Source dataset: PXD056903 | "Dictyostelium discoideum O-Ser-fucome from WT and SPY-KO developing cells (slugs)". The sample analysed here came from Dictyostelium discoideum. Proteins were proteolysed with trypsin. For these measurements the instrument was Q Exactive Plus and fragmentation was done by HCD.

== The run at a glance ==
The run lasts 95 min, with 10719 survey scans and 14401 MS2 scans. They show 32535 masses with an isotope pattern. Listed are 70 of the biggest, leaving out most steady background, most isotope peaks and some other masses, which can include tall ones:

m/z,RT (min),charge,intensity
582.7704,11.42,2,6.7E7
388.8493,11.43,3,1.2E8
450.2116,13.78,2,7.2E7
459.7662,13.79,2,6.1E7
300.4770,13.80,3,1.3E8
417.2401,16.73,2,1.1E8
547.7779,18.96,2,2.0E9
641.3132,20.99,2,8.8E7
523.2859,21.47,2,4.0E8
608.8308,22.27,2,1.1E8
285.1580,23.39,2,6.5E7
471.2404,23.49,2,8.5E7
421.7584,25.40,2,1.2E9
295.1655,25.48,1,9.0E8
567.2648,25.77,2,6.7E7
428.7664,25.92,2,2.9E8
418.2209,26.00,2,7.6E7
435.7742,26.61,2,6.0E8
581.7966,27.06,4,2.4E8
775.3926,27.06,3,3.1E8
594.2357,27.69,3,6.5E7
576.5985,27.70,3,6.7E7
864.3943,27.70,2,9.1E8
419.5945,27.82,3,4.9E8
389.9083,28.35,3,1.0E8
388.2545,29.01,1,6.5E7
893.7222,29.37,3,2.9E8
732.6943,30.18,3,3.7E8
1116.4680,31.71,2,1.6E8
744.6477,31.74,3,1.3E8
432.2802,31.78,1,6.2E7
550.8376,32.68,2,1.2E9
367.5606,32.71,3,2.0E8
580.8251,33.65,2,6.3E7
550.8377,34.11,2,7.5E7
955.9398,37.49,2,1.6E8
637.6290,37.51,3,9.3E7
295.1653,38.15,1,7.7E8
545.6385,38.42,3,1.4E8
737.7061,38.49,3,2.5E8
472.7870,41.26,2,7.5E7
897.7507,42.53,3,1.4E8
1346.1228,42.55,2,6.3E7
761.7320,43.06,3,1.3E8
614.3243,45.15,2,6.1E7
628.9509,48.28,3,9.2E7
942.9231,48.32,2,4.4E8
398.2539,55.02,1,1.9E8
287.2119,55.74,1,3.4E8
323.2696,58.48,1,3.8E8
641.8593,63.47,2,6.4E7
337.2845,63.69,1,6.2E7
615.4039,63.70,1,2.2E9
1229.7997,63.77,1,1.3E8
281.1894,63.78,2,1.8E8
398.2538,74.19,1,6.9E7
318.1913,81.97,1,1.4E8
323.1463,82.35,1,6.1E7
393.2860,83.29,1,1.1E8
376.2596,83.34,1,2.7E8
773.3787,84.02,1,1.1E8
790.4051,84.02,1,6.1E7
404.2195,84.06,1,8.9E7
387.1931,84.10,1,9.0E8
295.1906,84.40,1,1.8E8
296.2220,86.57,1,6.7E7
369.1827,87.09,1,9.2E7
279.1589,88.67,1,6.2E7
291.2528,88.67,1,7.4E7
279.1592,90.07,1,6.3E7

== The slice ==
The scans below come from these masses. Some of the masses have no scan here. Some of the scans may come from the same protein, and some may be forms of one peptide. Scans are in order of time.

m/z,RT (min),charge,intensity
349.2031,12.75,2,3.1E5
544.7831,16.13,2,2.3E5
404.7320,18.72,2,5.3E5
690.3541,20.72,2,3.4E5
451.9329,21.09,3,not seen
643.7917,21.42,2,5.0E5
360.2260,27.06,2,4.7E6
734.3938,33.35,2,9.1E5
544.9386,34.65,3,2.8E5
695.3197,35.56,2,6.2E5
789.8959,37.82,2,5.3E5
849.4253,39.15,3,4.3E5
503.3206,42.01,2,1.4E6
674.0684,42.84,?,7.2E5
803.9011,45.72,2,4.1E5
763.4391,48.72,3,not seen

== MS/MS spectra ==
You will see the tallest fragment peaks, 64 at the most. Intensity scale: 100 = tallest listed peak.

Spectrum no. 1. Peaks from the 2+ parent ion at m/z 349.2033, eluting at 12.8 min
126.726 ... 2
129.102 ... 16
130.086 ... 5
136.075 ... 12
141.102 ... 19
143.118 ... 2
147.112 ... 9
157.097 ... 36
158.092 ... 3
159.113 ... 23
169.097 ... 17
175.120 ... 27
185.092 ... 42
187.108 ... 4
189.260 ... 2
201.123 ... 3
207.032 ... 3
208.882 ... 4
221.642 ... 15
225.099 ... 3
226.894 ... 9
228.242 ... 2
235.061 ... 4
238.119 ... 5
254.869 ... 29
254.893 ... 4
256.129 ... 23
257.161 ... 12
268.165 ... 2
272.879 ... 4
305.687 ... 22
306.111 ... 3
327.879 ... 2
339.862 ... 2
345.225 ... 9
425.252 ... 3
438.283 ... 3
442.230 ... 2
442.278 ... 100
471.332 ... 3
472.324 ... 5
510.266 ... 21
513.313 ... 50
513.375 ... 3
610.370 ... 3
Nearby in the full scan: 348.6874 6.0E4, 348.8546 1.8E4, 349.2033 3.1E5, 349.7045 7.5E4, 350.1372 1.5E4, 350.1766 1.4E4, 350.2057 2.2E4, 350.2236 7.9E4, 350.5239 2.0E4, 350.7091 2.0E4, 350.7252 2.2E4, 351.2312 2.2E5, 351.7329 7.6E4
Candidate: SPAPAVR, 0.99
Fragment assignments:
int PA-CO: 141.102
a2: 157.097
y1-NH3: 158.092
int PA: 169.097
y1: 175.120
b2: 185.092
y4 2+: 221.642
b3-H2O: 238.119
b3: 256.129
y5 2+: 257.161
int PAV: 268.165
y6 2+: 305.687
y3: 345.225
y4-NH3: 425.252
y4: 442.278
y5: 513.313
y6: 610.370

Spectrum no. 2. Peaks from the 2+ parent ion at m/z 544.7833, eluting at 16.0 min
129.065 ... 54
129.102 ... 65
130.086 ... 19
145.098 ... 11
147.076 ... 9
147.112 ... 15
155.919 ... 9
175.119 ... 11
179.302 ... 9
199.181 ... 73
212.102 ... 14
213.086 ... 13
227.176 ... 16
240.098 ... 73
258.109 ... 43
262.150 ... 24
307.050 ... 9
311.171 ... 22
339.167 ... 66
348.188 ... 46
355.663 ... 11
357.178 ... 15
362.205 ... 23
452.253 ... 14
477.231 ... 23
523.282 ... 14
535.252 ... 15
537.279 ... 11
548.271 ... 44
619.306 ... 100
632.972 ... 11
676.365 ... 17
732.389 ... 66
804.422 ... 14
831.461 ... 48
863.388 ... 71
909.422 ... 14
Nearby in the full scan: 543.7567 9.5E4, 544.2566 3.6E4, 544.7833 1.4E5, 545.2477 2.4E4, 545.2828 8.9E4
Candidate: EQVIAADSQK, 0.99
Fragment assignments:
y1-H2O: 129.102
y1-NH3: 130.086
y1: 147.112
b2-H2O: 240.098
b2: 258.109
b3-H2O: 339.167
b3: 357.178
y3: 362.205
b4-H2O: 452.253
y4: 477.231
y5: 548.271
y6: 619.306
y7: 732.389
y8: 831.461

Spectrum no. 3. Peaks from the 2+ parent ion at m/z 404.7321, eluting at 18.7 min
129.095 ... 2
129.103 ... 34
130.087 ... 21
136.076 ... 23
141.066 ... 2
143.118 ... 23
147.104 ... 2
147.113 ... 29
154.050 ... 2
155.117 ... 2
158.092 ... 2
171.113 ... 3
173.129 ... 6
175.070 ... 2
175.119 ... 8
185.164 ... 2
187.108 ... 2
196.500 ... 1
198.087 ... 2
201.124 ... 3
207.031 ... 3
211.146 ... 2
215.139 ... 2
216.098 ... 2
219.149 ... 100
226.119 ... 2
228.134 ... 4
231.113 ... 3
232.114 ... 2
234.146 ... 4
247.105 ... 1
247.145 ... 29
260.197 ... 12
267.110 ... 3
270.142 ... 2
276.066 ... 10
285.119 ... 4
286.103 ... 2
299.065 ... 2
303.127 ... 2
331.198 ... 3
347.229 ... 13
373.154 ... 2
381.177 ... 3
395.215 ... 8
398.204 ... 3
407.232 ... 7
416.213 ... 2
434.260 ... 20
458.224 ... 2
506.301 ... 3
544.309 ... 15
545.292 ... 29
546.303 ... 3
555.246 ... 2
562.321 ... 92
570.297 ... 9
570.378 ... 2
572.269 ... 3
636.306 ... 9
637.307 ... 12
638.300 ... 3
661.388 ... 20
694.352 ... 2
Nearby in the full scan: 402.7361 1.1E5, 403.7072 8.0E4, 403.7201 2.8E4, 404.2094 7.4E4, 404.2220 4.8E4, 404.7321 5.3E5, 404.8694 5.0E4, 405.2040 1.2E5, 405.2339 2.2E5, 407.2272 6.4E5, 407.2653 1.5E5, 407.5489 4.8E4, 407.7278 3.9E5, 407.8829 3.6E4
Candidate: FVQSSLK, 0.99
Fragment assignments:
y1-H2O: 129.103
y1-NH3: 130.087
y1: 147.113
int SL-CO: 173.129
int SS: 175.070
int QS-H2O: 198.087
int SL: 201.124
int QS: 216.098
a2: 219.149
int VQ: 228.134
b2: 247.145
y2: 260.197
int QSS-H2O: 285.119
int QSS: 303.127
y6 2+: 331.198
y3: 347.229
int QSSL: 416.213
y4: 434.260
y5-H2O: 544.309
y5-NH3: 545.292
y5: 562.321
y6: 661.388

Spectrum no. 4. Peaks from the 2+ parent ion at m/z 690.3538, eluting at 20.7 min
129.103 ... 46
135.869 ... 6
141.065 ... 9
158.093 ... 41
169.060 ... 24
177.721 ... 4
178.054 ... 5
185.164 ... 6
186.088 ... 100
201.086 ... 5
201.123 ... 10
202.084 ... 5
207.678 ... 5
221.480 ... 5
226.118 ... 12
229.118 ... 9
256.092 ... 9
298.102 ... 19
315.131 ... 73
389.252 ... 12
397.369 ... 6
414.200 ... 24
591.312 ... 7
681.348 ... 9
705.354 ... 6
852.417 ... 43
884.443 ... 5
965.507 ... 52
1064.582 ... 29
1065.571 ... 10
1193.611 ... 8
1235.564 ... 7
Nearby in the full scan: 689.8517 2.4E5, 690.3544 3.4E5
Candidate: NAEVIFNSDNKK picked at isotope +1, 0.99
Fragment assignments:
y1-H2O: 129.103
a2: 158.093
b2-NH3: 169.060
b2: 186.088
int AE: 201.086
int EV-CO: 201.123
int NS: 202.084
int EV: 229.118
b3-NH3: 298.102
b3: 315.131
y3: 389.252
b4: 414.200
y5: 591.312
y6: 705.354
y7: 852.417
y8: 965.507
y9: 1064.582
y10: 1193.611

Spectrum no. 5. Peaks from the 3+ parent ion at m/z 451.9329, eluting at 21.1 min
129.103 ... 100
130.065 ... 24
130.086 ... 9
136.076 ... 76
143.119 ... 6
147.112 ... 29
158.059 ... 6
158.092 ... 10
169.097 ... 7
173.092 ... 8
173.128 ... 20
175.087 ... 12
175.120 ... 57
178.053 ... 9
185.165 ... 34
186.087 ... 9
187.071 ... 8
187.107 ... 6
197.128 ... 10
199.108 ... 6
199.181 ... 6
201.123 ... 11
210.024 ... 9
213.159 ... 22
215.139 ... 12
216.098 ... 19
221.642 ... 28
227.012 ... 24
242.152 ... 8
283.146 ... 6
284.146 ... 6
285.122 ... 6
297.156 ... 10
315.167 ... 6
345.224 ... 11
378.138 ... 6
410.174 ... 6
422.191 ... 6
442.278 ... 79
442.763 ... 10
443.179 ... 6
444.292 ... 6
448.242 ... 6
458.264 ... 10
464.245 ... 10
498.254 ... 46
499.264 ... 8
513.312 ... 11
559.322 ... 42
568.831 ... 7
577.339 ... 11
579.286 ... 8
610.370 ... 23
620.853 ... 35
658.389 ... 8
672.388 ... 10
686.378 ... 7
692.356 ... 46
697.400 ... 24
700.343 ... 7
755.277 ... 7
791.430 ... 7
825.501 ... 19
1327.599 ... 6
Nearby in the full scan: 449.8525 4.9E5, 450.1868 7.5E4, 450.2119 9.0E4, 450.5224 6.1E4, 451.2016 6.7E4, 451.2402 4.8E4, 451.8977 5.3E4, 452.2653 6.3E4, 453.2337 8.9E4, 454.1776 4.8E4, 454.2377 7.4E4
Compared with scan 1, the neutral mass is about 656.38 Da heavier. Shared peaks include scan 1's y1, y3, y4, y4 2+, y5 and y6.
Candidate: ISQSLKSPAPAVR, 0.99
Fragment assignments:
y1-NH3: 158.092
a2: 173.128
y1: 175.120
b2: 201.123
y4 2+: 221.642
y3: 345.224
y4: 442.278
b9-NH3 2+: 448.242
y5: 513.312
y11-NH3 2+: 568.831
y11 2+: 577.339
y6: 610.370
y12 2+: 620.853
y7: 697.400
y8: 825.501

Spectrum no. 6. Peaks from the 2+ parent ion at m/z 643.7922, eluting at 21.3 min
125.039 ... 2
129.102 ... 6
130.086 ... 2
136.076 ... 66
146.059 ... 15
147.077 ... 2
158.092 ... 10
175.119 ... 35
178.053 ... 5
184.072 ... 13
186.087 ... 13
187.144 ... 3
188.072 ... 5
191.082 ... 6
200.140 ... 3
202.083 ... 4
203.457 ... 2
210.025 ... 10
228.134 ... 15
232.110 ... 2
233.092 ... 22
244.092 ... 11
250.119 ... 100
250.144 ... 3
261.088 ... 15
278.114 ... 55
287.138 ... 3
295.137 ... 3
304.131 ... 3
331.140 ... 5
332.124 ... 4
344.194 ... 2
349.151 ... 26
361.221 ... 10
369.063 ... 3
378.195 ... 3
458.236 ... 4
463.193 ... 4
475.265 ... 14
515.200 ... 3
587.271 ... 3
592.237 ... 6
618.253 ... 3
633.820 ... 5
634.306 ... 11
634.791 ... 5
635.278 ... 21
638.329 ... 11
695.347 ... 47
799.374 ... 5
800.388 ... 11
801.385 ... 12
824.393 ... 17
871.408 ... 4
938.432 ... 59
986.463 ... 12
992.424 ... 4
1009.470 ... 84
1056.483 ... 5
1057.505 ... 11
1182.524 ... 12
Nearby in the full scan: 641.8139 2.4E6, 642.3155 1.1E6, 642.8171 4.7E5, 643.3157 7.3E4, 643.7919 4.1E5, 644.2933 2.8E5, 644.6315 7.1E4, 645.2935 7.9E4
Candidate: NYANEGYNSVR, 0.99
Fragment assignments:
imm. Y: 136.076
y1-NH3: 158.092
y1: 175.119
int NS-H2O: 184.072
int AN: 186.087
int NS: 202.083
int NE: 244.092
a2: 250.119
b2-NH3: 261.088
b2: 278.114
b3-H2O: 331.140
b3-NH3: 332.124
y3-NH3: 344.194
b3: 349.151
y3: 361.221
y4-NH3: 458.236
b4: 463.193
y4: 475.265
b5: 592.237
precursor-H2O 2+: 634.791
precursor-NH3 2+: 635.278
y5: 638.329
y6: 695.347
y7: 824.393
y8: 938.432
y9: 1009.470

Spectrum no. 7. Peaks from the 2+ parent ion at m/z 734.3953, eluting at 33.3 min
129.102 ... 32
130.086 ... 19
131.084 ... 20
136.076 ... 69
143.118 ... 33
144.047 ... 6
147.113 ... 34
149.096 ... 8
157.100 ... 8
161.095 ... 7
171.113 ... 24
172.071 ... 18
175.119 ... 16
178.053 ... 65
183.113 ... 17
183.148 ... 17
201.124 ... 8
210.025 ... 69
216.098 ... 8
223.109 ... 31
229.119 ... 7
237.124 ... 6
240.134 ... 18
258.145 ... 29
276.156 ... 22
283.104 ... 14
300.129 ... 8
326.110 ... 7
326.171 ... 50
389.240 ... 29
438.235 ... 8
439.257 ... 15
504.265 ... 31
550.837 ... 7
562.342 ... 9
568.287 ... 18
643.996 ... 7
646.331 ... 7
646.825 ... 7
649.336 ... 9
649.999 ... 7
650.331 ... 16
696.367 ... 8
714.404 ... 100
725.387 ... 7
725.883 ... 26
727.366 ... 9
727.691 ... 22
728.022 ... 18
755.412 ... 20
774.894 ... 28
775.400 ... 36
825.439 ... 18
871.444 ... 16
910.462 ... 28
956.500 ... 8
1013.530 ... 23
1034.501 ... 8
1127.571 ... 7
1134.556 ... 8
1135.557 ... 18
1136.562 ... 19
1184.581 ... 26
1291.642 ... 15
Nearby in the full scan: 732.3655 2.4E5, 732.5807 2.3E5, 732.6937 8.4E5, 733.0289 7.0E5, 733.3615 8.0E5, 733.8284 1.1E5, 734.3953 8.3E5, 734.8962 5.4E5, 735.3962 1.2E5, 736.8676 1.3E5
Candidate: IGIGNGNQPIDLEK, 0.99
Fragment assignments:
y1-H2O: 129.102
y1-NH3: 130.086
a2: 143.118
y1: 147.113
b2: 171.113
y2-H2O: 258.145
y2: 276.156
int GNQ: 300.129
int PID: 326.171
y3: 389.240
b5-NH3: 438.235
int PIDL: 439.257
y4: 504.265
y12 2+: 649.336
y6: 714.404
precursor-H2O 2+: 725.387
precursor-NH3 2+: 725.883
y7-NH3: 825.439
y8: 956.500
y9: 1013.530
y10: 1127.571
y11: 1184.581

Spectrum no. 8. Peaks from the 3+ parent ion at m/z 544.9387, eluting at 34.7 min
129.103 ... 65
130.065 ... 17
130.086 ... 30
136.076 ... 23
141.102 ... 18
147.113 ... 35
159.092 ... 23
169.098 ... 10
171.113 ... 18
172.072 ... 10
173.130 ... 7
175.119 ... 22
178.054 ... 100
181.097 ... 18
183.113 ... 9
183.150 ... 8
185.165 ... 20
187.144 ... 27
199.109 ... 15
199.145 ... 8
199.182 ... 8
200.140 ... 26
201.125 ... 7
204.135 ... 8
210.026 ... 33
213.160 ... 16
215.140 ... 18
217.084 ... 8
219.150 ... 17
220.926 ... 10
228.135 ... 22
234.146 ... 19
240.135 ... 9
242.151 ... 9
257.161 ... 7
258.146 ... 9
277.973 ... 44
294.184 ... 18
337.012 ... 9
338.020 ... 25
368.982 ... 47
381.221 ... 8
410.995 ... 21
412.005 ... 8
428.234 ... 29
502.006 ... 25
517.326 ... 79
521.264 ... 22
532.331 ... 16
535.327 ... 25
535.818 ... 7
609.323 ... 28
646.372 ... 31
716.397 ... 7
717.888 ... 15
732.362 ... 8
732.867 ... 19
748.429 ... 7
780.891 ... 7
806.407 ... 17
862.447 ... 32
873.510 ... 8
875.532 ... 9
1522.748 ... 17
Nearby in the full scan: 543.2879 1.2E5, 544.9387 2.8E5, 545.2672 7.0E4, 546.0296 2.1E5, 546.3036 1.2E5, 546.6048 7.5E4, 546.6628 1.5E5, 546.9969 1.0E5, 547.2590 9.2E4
Candidate: APTFHDNQWFLQK picked at isotope +1, 0.85; alternatively other, 0.15
Fragment assignments:
y1-H2O: 129.103
y1-NH3: 130.086
a2: 141.102
y1: 147.113
imm. W: 159.092
b2: 169.098
a3: 242.151
y2-H2O: 257.161
y2-NH3: 258.146
y4: 535.327
y11 2+: 732.362
y11 2+ isotope: 732.867
y12 2+: 780.891

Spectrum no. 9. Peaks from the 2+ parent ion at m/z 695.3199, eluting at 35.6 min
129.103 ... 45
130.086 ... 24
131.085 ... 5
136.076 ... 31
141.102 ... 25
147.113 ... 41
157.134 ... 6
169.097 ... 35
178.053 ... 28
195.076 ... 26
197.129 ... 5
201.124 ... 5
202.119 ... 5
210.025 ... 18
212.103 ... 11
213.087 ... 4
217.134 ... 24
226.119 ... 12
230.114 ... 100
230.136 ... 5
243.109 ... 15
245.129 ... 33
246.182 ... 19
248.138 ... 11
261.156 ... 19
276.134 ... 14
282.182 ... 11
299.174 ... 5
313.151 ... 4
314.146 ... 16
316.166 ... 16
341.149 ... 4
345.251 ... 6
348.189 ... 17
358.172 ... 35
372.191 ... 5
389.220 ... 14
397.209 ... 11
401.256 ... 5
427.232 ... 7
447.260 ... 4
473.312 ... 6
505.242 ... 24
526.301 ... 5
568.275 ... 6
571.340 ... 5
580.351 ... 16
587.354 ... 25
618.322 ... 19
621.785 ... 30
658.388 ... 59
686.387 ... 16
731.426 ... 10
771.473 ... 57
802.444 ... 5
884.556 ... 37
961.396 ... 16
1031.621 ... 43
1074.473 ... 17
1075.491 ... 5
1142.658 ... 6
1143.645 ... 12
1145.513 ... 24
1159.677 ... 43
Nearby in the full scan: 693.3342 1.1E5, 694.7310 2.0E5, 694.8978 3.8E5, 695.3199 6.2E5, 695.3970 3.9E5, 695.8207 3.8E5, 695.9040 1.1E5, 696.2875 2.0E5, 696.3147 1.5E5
Candidate: FPALDDYGYSNK, 0.99
Fragment assignments:
y1-H2O: 129.103
y1-NH3: 130.086
imm. Y: 136.076
y1: 147.113
a2: 217.134
b2: 245.129
y2: 261.156
int PAL: 282.182
b3: 316.166
y3: 348.189
int PALD: 397.209
y5: 568.275
y11 2+: 621.785
y8: 961.396
y9: 1074.473
y10: 1145.513
Looks chimeric with: TQQFLLANQVVK (2+, m/z 694.90): b2 230.114, y2 246.182, y3 345.251, b3 358.172, y4 473.312, b4 505.242, y5 587.354, b5 618.322, y6 658.388, y7 771.473, b7 802.444, y8 884.556, y9 1031.621

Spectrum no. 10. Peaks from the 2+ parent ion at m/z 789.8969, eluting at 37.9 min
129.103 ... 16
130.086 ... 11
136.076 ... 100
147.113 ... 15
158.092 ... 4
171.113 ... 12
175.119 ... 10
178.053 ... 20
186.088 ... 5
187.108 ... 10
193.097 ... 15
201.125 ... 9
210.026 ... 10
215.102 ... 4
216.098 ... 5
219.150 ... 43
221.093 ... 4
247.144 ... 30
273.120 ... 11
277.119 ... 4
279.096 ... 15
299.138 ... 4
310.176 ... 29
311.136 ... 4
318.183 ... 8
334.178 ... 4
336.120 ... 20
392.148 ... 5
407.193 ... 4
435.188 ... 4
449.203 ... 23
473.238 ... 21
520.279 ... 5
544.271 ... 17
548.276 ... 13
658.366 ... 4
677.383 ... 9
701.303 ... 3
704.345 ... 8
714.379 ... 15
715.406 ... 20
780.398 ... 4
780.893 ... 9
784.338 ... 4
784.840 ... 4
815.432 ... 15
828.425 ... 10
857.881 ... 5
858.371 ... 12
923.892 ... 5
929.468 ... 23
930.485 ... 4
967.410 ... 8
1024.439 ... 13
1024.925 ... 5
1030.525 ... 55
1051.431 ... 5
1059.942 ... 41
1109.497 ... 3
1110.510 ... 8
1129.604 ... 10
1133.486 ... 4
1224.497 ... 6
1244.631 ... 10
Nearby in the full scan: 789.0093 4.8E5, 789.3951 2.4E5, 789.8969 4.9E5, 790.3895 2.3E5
Candidate: LGYDVTNTGLAYYK picked at isotope +1, 0.99
Fragment assignments:
y1-H2O: 129.103
y1-NH3: 130.086
imm. Y: 136.076
y1: 147.113
b2: 171.113
int DV-CO: 187.108
int GY-CO: 193.097
int VT: 201.125
int DV: 215.102
int TN: 216.098
int GY: 221.093
int NTG: 273.120
int YD: 279.096
y2: 310.176
b3: 334.178
int GYD: 336.120
int GYDV: 435.188
b4: 449.203
y3: 473.238
a5: 520.279
y4: 544.271
b5: 548.276
y12 2+: 704.345
y6: 714.379
precursor-H2O 2+: 780.398
precursor-NH3 2+: 780.893
y7: 815.432
y8: 929.468
y9: 1030.525
y10: 1129.604
y11: 1244.631

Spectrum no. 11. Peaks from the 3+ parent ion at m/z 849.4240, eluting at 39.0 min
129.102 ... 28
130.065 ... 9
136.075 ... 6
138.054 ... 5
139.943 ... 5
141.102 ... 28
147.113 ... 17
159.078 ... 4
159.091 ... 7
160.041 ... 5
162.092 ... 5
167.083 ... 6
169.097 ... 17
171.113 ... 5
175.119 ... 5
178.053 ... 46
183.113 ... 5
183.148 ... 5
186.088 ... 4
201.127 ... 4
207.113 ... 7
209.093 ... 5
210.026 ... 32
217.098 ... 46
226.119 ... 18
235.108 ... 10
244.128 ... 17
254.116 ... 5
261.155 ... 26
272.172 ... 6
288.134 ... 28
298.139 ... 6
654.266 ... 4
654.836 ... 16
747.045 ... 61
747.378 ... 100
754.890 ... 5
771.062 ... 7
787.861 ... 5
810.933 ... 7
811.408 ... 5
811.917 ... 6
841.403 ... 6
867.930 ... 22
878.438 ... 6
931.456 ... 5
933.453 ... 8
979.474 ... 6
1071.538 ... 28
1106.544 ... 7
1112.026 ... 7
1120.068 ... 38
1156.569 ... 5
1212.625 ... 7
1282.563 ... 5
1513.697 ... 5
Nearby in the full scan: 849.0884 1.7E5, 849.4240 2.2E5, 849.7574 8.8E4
Candidate: FSAPPSNAFNVRPVEPAEEMINK picked at isotope +2, 0.90
Fragment assignments:
y1-H2O: 129.102
int AP-CO: 141.102
y1: 147.113
int SA: 159.078
int AP: 169.097
int NA: 186.088
a2: 207.113
b2-H2O: 217.098
b2: 235.108
y2-NH3: 244.128
y2: 261.155
b3-H2O: 288.134
int EPA: 298.139
y20 3+: 747.045
y20 3+ isotope: 747.378
y15-NH3 2+: 878.438
y8: 931.456
y19 2+: 1071.538
y20 2+: 1120.068

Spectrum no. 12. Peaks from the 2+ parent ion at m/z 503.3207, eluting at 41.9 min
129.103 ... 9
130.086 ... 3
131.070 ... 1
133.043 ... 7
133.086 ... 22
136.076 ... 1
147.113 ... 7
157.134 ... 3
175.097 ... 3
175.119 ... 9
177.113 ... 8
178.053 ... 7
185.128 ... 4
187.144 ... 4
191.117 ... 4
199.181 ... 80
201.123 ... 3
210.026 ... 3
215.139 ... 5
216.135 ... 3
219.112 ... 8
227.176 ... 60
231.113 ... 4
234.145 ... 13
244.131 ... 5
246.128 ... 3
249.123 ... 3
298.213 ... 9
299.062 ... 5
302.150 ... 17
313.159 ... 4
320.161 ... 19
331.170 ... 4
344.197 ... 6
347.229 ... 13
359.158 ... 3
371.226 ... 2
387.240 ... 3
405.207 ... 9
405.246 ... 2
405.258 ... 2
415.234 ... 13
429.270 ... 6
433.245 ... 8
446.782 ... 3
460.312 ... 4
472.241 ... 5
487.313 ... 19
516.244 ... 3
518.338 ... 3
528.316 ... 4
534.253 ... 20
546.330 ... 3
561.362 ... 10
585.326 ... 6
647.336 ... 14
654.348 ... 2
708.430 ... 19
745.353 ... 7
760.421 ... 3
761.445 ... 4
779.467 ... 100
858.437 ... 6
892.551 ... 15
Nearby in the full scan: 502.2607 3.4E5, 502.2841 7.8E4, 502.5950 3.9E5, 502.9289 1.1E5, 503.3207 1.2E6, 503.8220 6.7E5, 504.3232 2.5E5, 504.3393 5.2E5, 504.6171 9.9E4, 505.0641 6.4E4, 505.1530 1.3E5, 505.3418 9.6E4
Candidate: ILAFTIISK, 0.99
Fragment assignments:
y1-H2O: 129.103
y1-NH3: 130.086
y1: 147.113
int LA-CO: 157.134
int LA: 185.128
int TI-CO: 187.144
int AF-CO: 191.117
a2: 199.181
int IS: 201.123
int TI: 215.139
y2-H2O: 216.135
int AF: 219.112
b2: 227.176
int FT-H2O: 231.113
y2: 234.145
int FT: 249.123
b3: 298.213
int AFT-H2O: 302.150
int AFT: 320.161
y3: 347.229
int LAFT: 433.245
y8 2+: 446.782
y4: 460.312
b5-H2O: 528.316
b5: 546.330
y5: 561.362
y6: 708.430
y7: 779.467
y8: 892.551

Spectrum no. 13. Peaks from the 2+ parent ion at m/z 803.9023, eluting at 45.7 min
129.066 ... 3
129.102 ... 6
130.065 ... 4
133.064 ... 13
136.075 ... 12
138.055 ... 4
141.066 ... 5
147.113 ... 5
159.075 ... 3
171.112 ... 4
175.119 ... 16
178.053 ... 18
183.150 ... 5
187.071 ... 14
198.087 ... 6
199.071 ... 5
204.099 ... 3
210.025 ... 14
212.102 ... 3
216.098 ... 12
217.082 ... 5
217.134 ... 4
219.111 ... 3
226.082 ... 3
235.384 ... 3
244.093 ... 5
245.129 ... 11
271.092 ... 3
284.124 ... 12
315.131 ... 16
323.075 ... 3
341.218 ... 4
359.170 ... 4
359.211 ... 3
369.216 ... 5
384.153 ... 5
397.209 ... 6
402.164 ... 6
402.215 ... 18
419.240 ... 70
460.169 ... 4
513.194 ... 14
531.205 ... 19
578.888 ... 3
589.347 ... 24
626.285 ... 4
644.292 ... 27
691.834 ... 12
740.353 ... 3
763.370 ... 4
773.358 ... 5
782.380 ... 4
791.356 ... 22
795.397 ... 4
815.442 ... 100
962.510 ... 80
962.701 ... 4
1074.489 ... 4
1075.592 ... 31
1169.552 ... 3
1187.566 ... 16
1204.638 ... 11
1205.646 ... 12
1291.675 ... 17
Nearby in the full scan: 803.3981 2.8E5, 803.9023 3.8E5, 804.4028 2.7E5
Candidate: ADQSEIFPEGIPFR picked at isotope +1, 0.99
Fragment assignments:
a2: 159.075
int GI: 171.112
y1: 175.119
b2: 187.071
int QS-H2O: 198.087
int SE-H2O: 199.071
int QS: 216.098
int SE: 217.082
int FP-CO: 217.134
int DQ: 244.093
int FP: 245.129
int PEG: 284.124
b3: 315.131
b4-H2O: 384.153
int PEGI: 397.209
b4: 402.164
y3-NH3: 402.215
y3: 419.240
int DQSE: 460.169
b5-H2O: 513.194
b5: 531.205
y5: 589.347
b6-H2O: 626.285
b6: 644.292
b7-H2O: 773.358
b7: 791.356
y7: 815.442
y8: 962.510
b10: 1074.489
y9: 1075.592
b11-H2O: 1169.552
b11: 1187.566
y10: 1204.638
y10 isotope: 1205.646
y11: 1291.675

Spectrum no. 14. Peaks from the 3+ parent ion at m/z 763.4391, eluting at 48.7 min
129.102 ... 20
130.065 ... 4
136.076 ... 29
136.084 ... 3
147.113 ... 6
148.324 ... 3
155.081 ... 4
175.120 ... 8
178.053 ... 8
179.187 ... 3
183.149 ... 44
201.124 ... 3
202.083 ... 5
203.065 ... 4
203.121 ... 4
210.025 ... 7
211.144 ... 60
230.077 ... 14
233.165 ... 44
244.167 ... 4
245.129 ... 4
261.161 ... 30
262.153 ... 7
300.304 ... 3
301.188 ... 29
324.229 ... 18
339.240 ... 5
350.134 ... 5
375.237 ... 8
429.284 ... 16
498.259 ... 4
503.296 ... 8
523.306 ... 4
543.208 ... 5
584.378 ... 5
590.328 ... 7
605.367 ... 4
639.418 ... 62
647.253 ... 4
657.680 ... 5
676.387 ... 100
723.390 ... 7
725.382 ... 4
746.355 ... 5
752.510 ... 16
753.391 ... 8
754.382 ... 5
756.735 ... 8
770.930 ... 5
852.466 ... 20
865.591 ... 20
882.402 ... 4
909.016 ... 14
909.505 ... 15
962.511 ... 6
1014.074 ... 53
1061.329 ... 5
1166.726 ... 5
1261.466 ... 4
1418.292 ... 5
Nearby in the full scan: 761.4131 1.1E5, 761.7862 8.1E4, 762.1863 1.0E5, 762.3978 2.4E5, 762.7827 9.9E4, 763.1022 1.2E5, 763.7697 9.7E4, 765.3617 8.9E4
Candidate: IFPLIYGESTSDVIIPIKGPK picked at isotope +1, 0.99
Fragment assignments:
y1-H2O: 129.102
imm. Y: 136.076
y1: 147.113
int GP: 155.081
int PL-CO: 183.149
int SD: 203.065
int PL: 211.144
a2: 233.165
y2: 244.167
int FP: 245.129
b2: 261.161
y3: 301.188
int PLI: 324.229
int PIK: 339.240
int YGE: 350.134
y4: 429.284
b5: 584.378
y6: 639.418
y19 3+: 676.387
y7: 752.510
y15 2+: 770.930
y16 2+: 852.466
y8: 865.591
y17 2+: 909.016
y19 2+: 1014.074
y11: 1166.726

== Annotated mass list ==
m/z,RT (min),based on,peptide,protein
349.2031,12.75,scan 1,SPAPAVR,Zinc finger CHCC-type domain-containing protein (Q55GR1)
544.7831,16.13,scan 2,EQVIAADSQK,Uncharacterized protein (Q86I17)
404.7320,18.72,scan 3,FVQSSLK,Uncharacterized protein (Q54IY9)
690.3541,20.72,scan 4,NAEVIFNSDNKK picked at isotope +1,Uncharacterized protein (Q86I17)
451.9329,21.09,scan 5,ISQSLKSPAPAVR,Zinc finger CHCC-type domain-containing protein (Q55GR1)
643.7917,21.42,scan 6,NYANEGYNSVR,Uncharacterized protein (Q54IY9)
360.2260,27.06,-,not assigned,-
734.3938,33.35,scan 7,IGIGNGNQPIDLEK,Uncharacterized protein (Q86I17)
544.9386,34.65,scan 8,APTFHDNQWFLQK picked at isotope +1,Uncharacterized protein (Q86I17)
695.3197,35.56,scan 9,FPALDDYGYSNK,Uncharacterized protein (Q54IY9)
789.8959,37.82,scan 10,LGYDVTNTGLAYYK picked at isotope +1,Uncharacterized protein (Q86I17)
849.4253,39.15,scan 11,FSAPPSNAFNVRPVEPAEEMINK picked at isotope +2,Zinc finger CHCC-type domain-containing protein (Q55GR1)
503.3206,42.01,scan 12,ILAFTIISK,Uncharacterized protein (Q86I17)
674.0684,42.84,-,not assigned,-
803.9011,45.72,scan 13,ADQSEIFPEGIPFR picked at isotope +1,Uncharacterized protein (Q54IY9)
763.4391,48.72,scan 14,IFPLIYGESTSDVIIPIKGPK picked at isotope +1,Uncharacterized protein (Q86I17)

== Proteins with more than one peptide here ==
- Scans 1, 5 and 11: 3 peptides of Zinc finger CHCC-type domain-containing protein (DDB_G0267552, Q55GR1). These scans cover residues 11-46 of its 99 residues.
- Scans 2, 4, 7, 8, 10, 12 and 14: 7 peptides of Uncharacterized protein (DDB_G0275059, Q86I17). These scans cover residues 25-34, 43-65, 135-161, 209-229 and 249-260 of its 271 residues.
- Scans 3, 6, 9 and 13: 4 peptides of Uncharacterized protein (DDB_G0288419, Q54IY9). These scans cover residues 122-133, 210-230 and 397-407 of its 484 residues.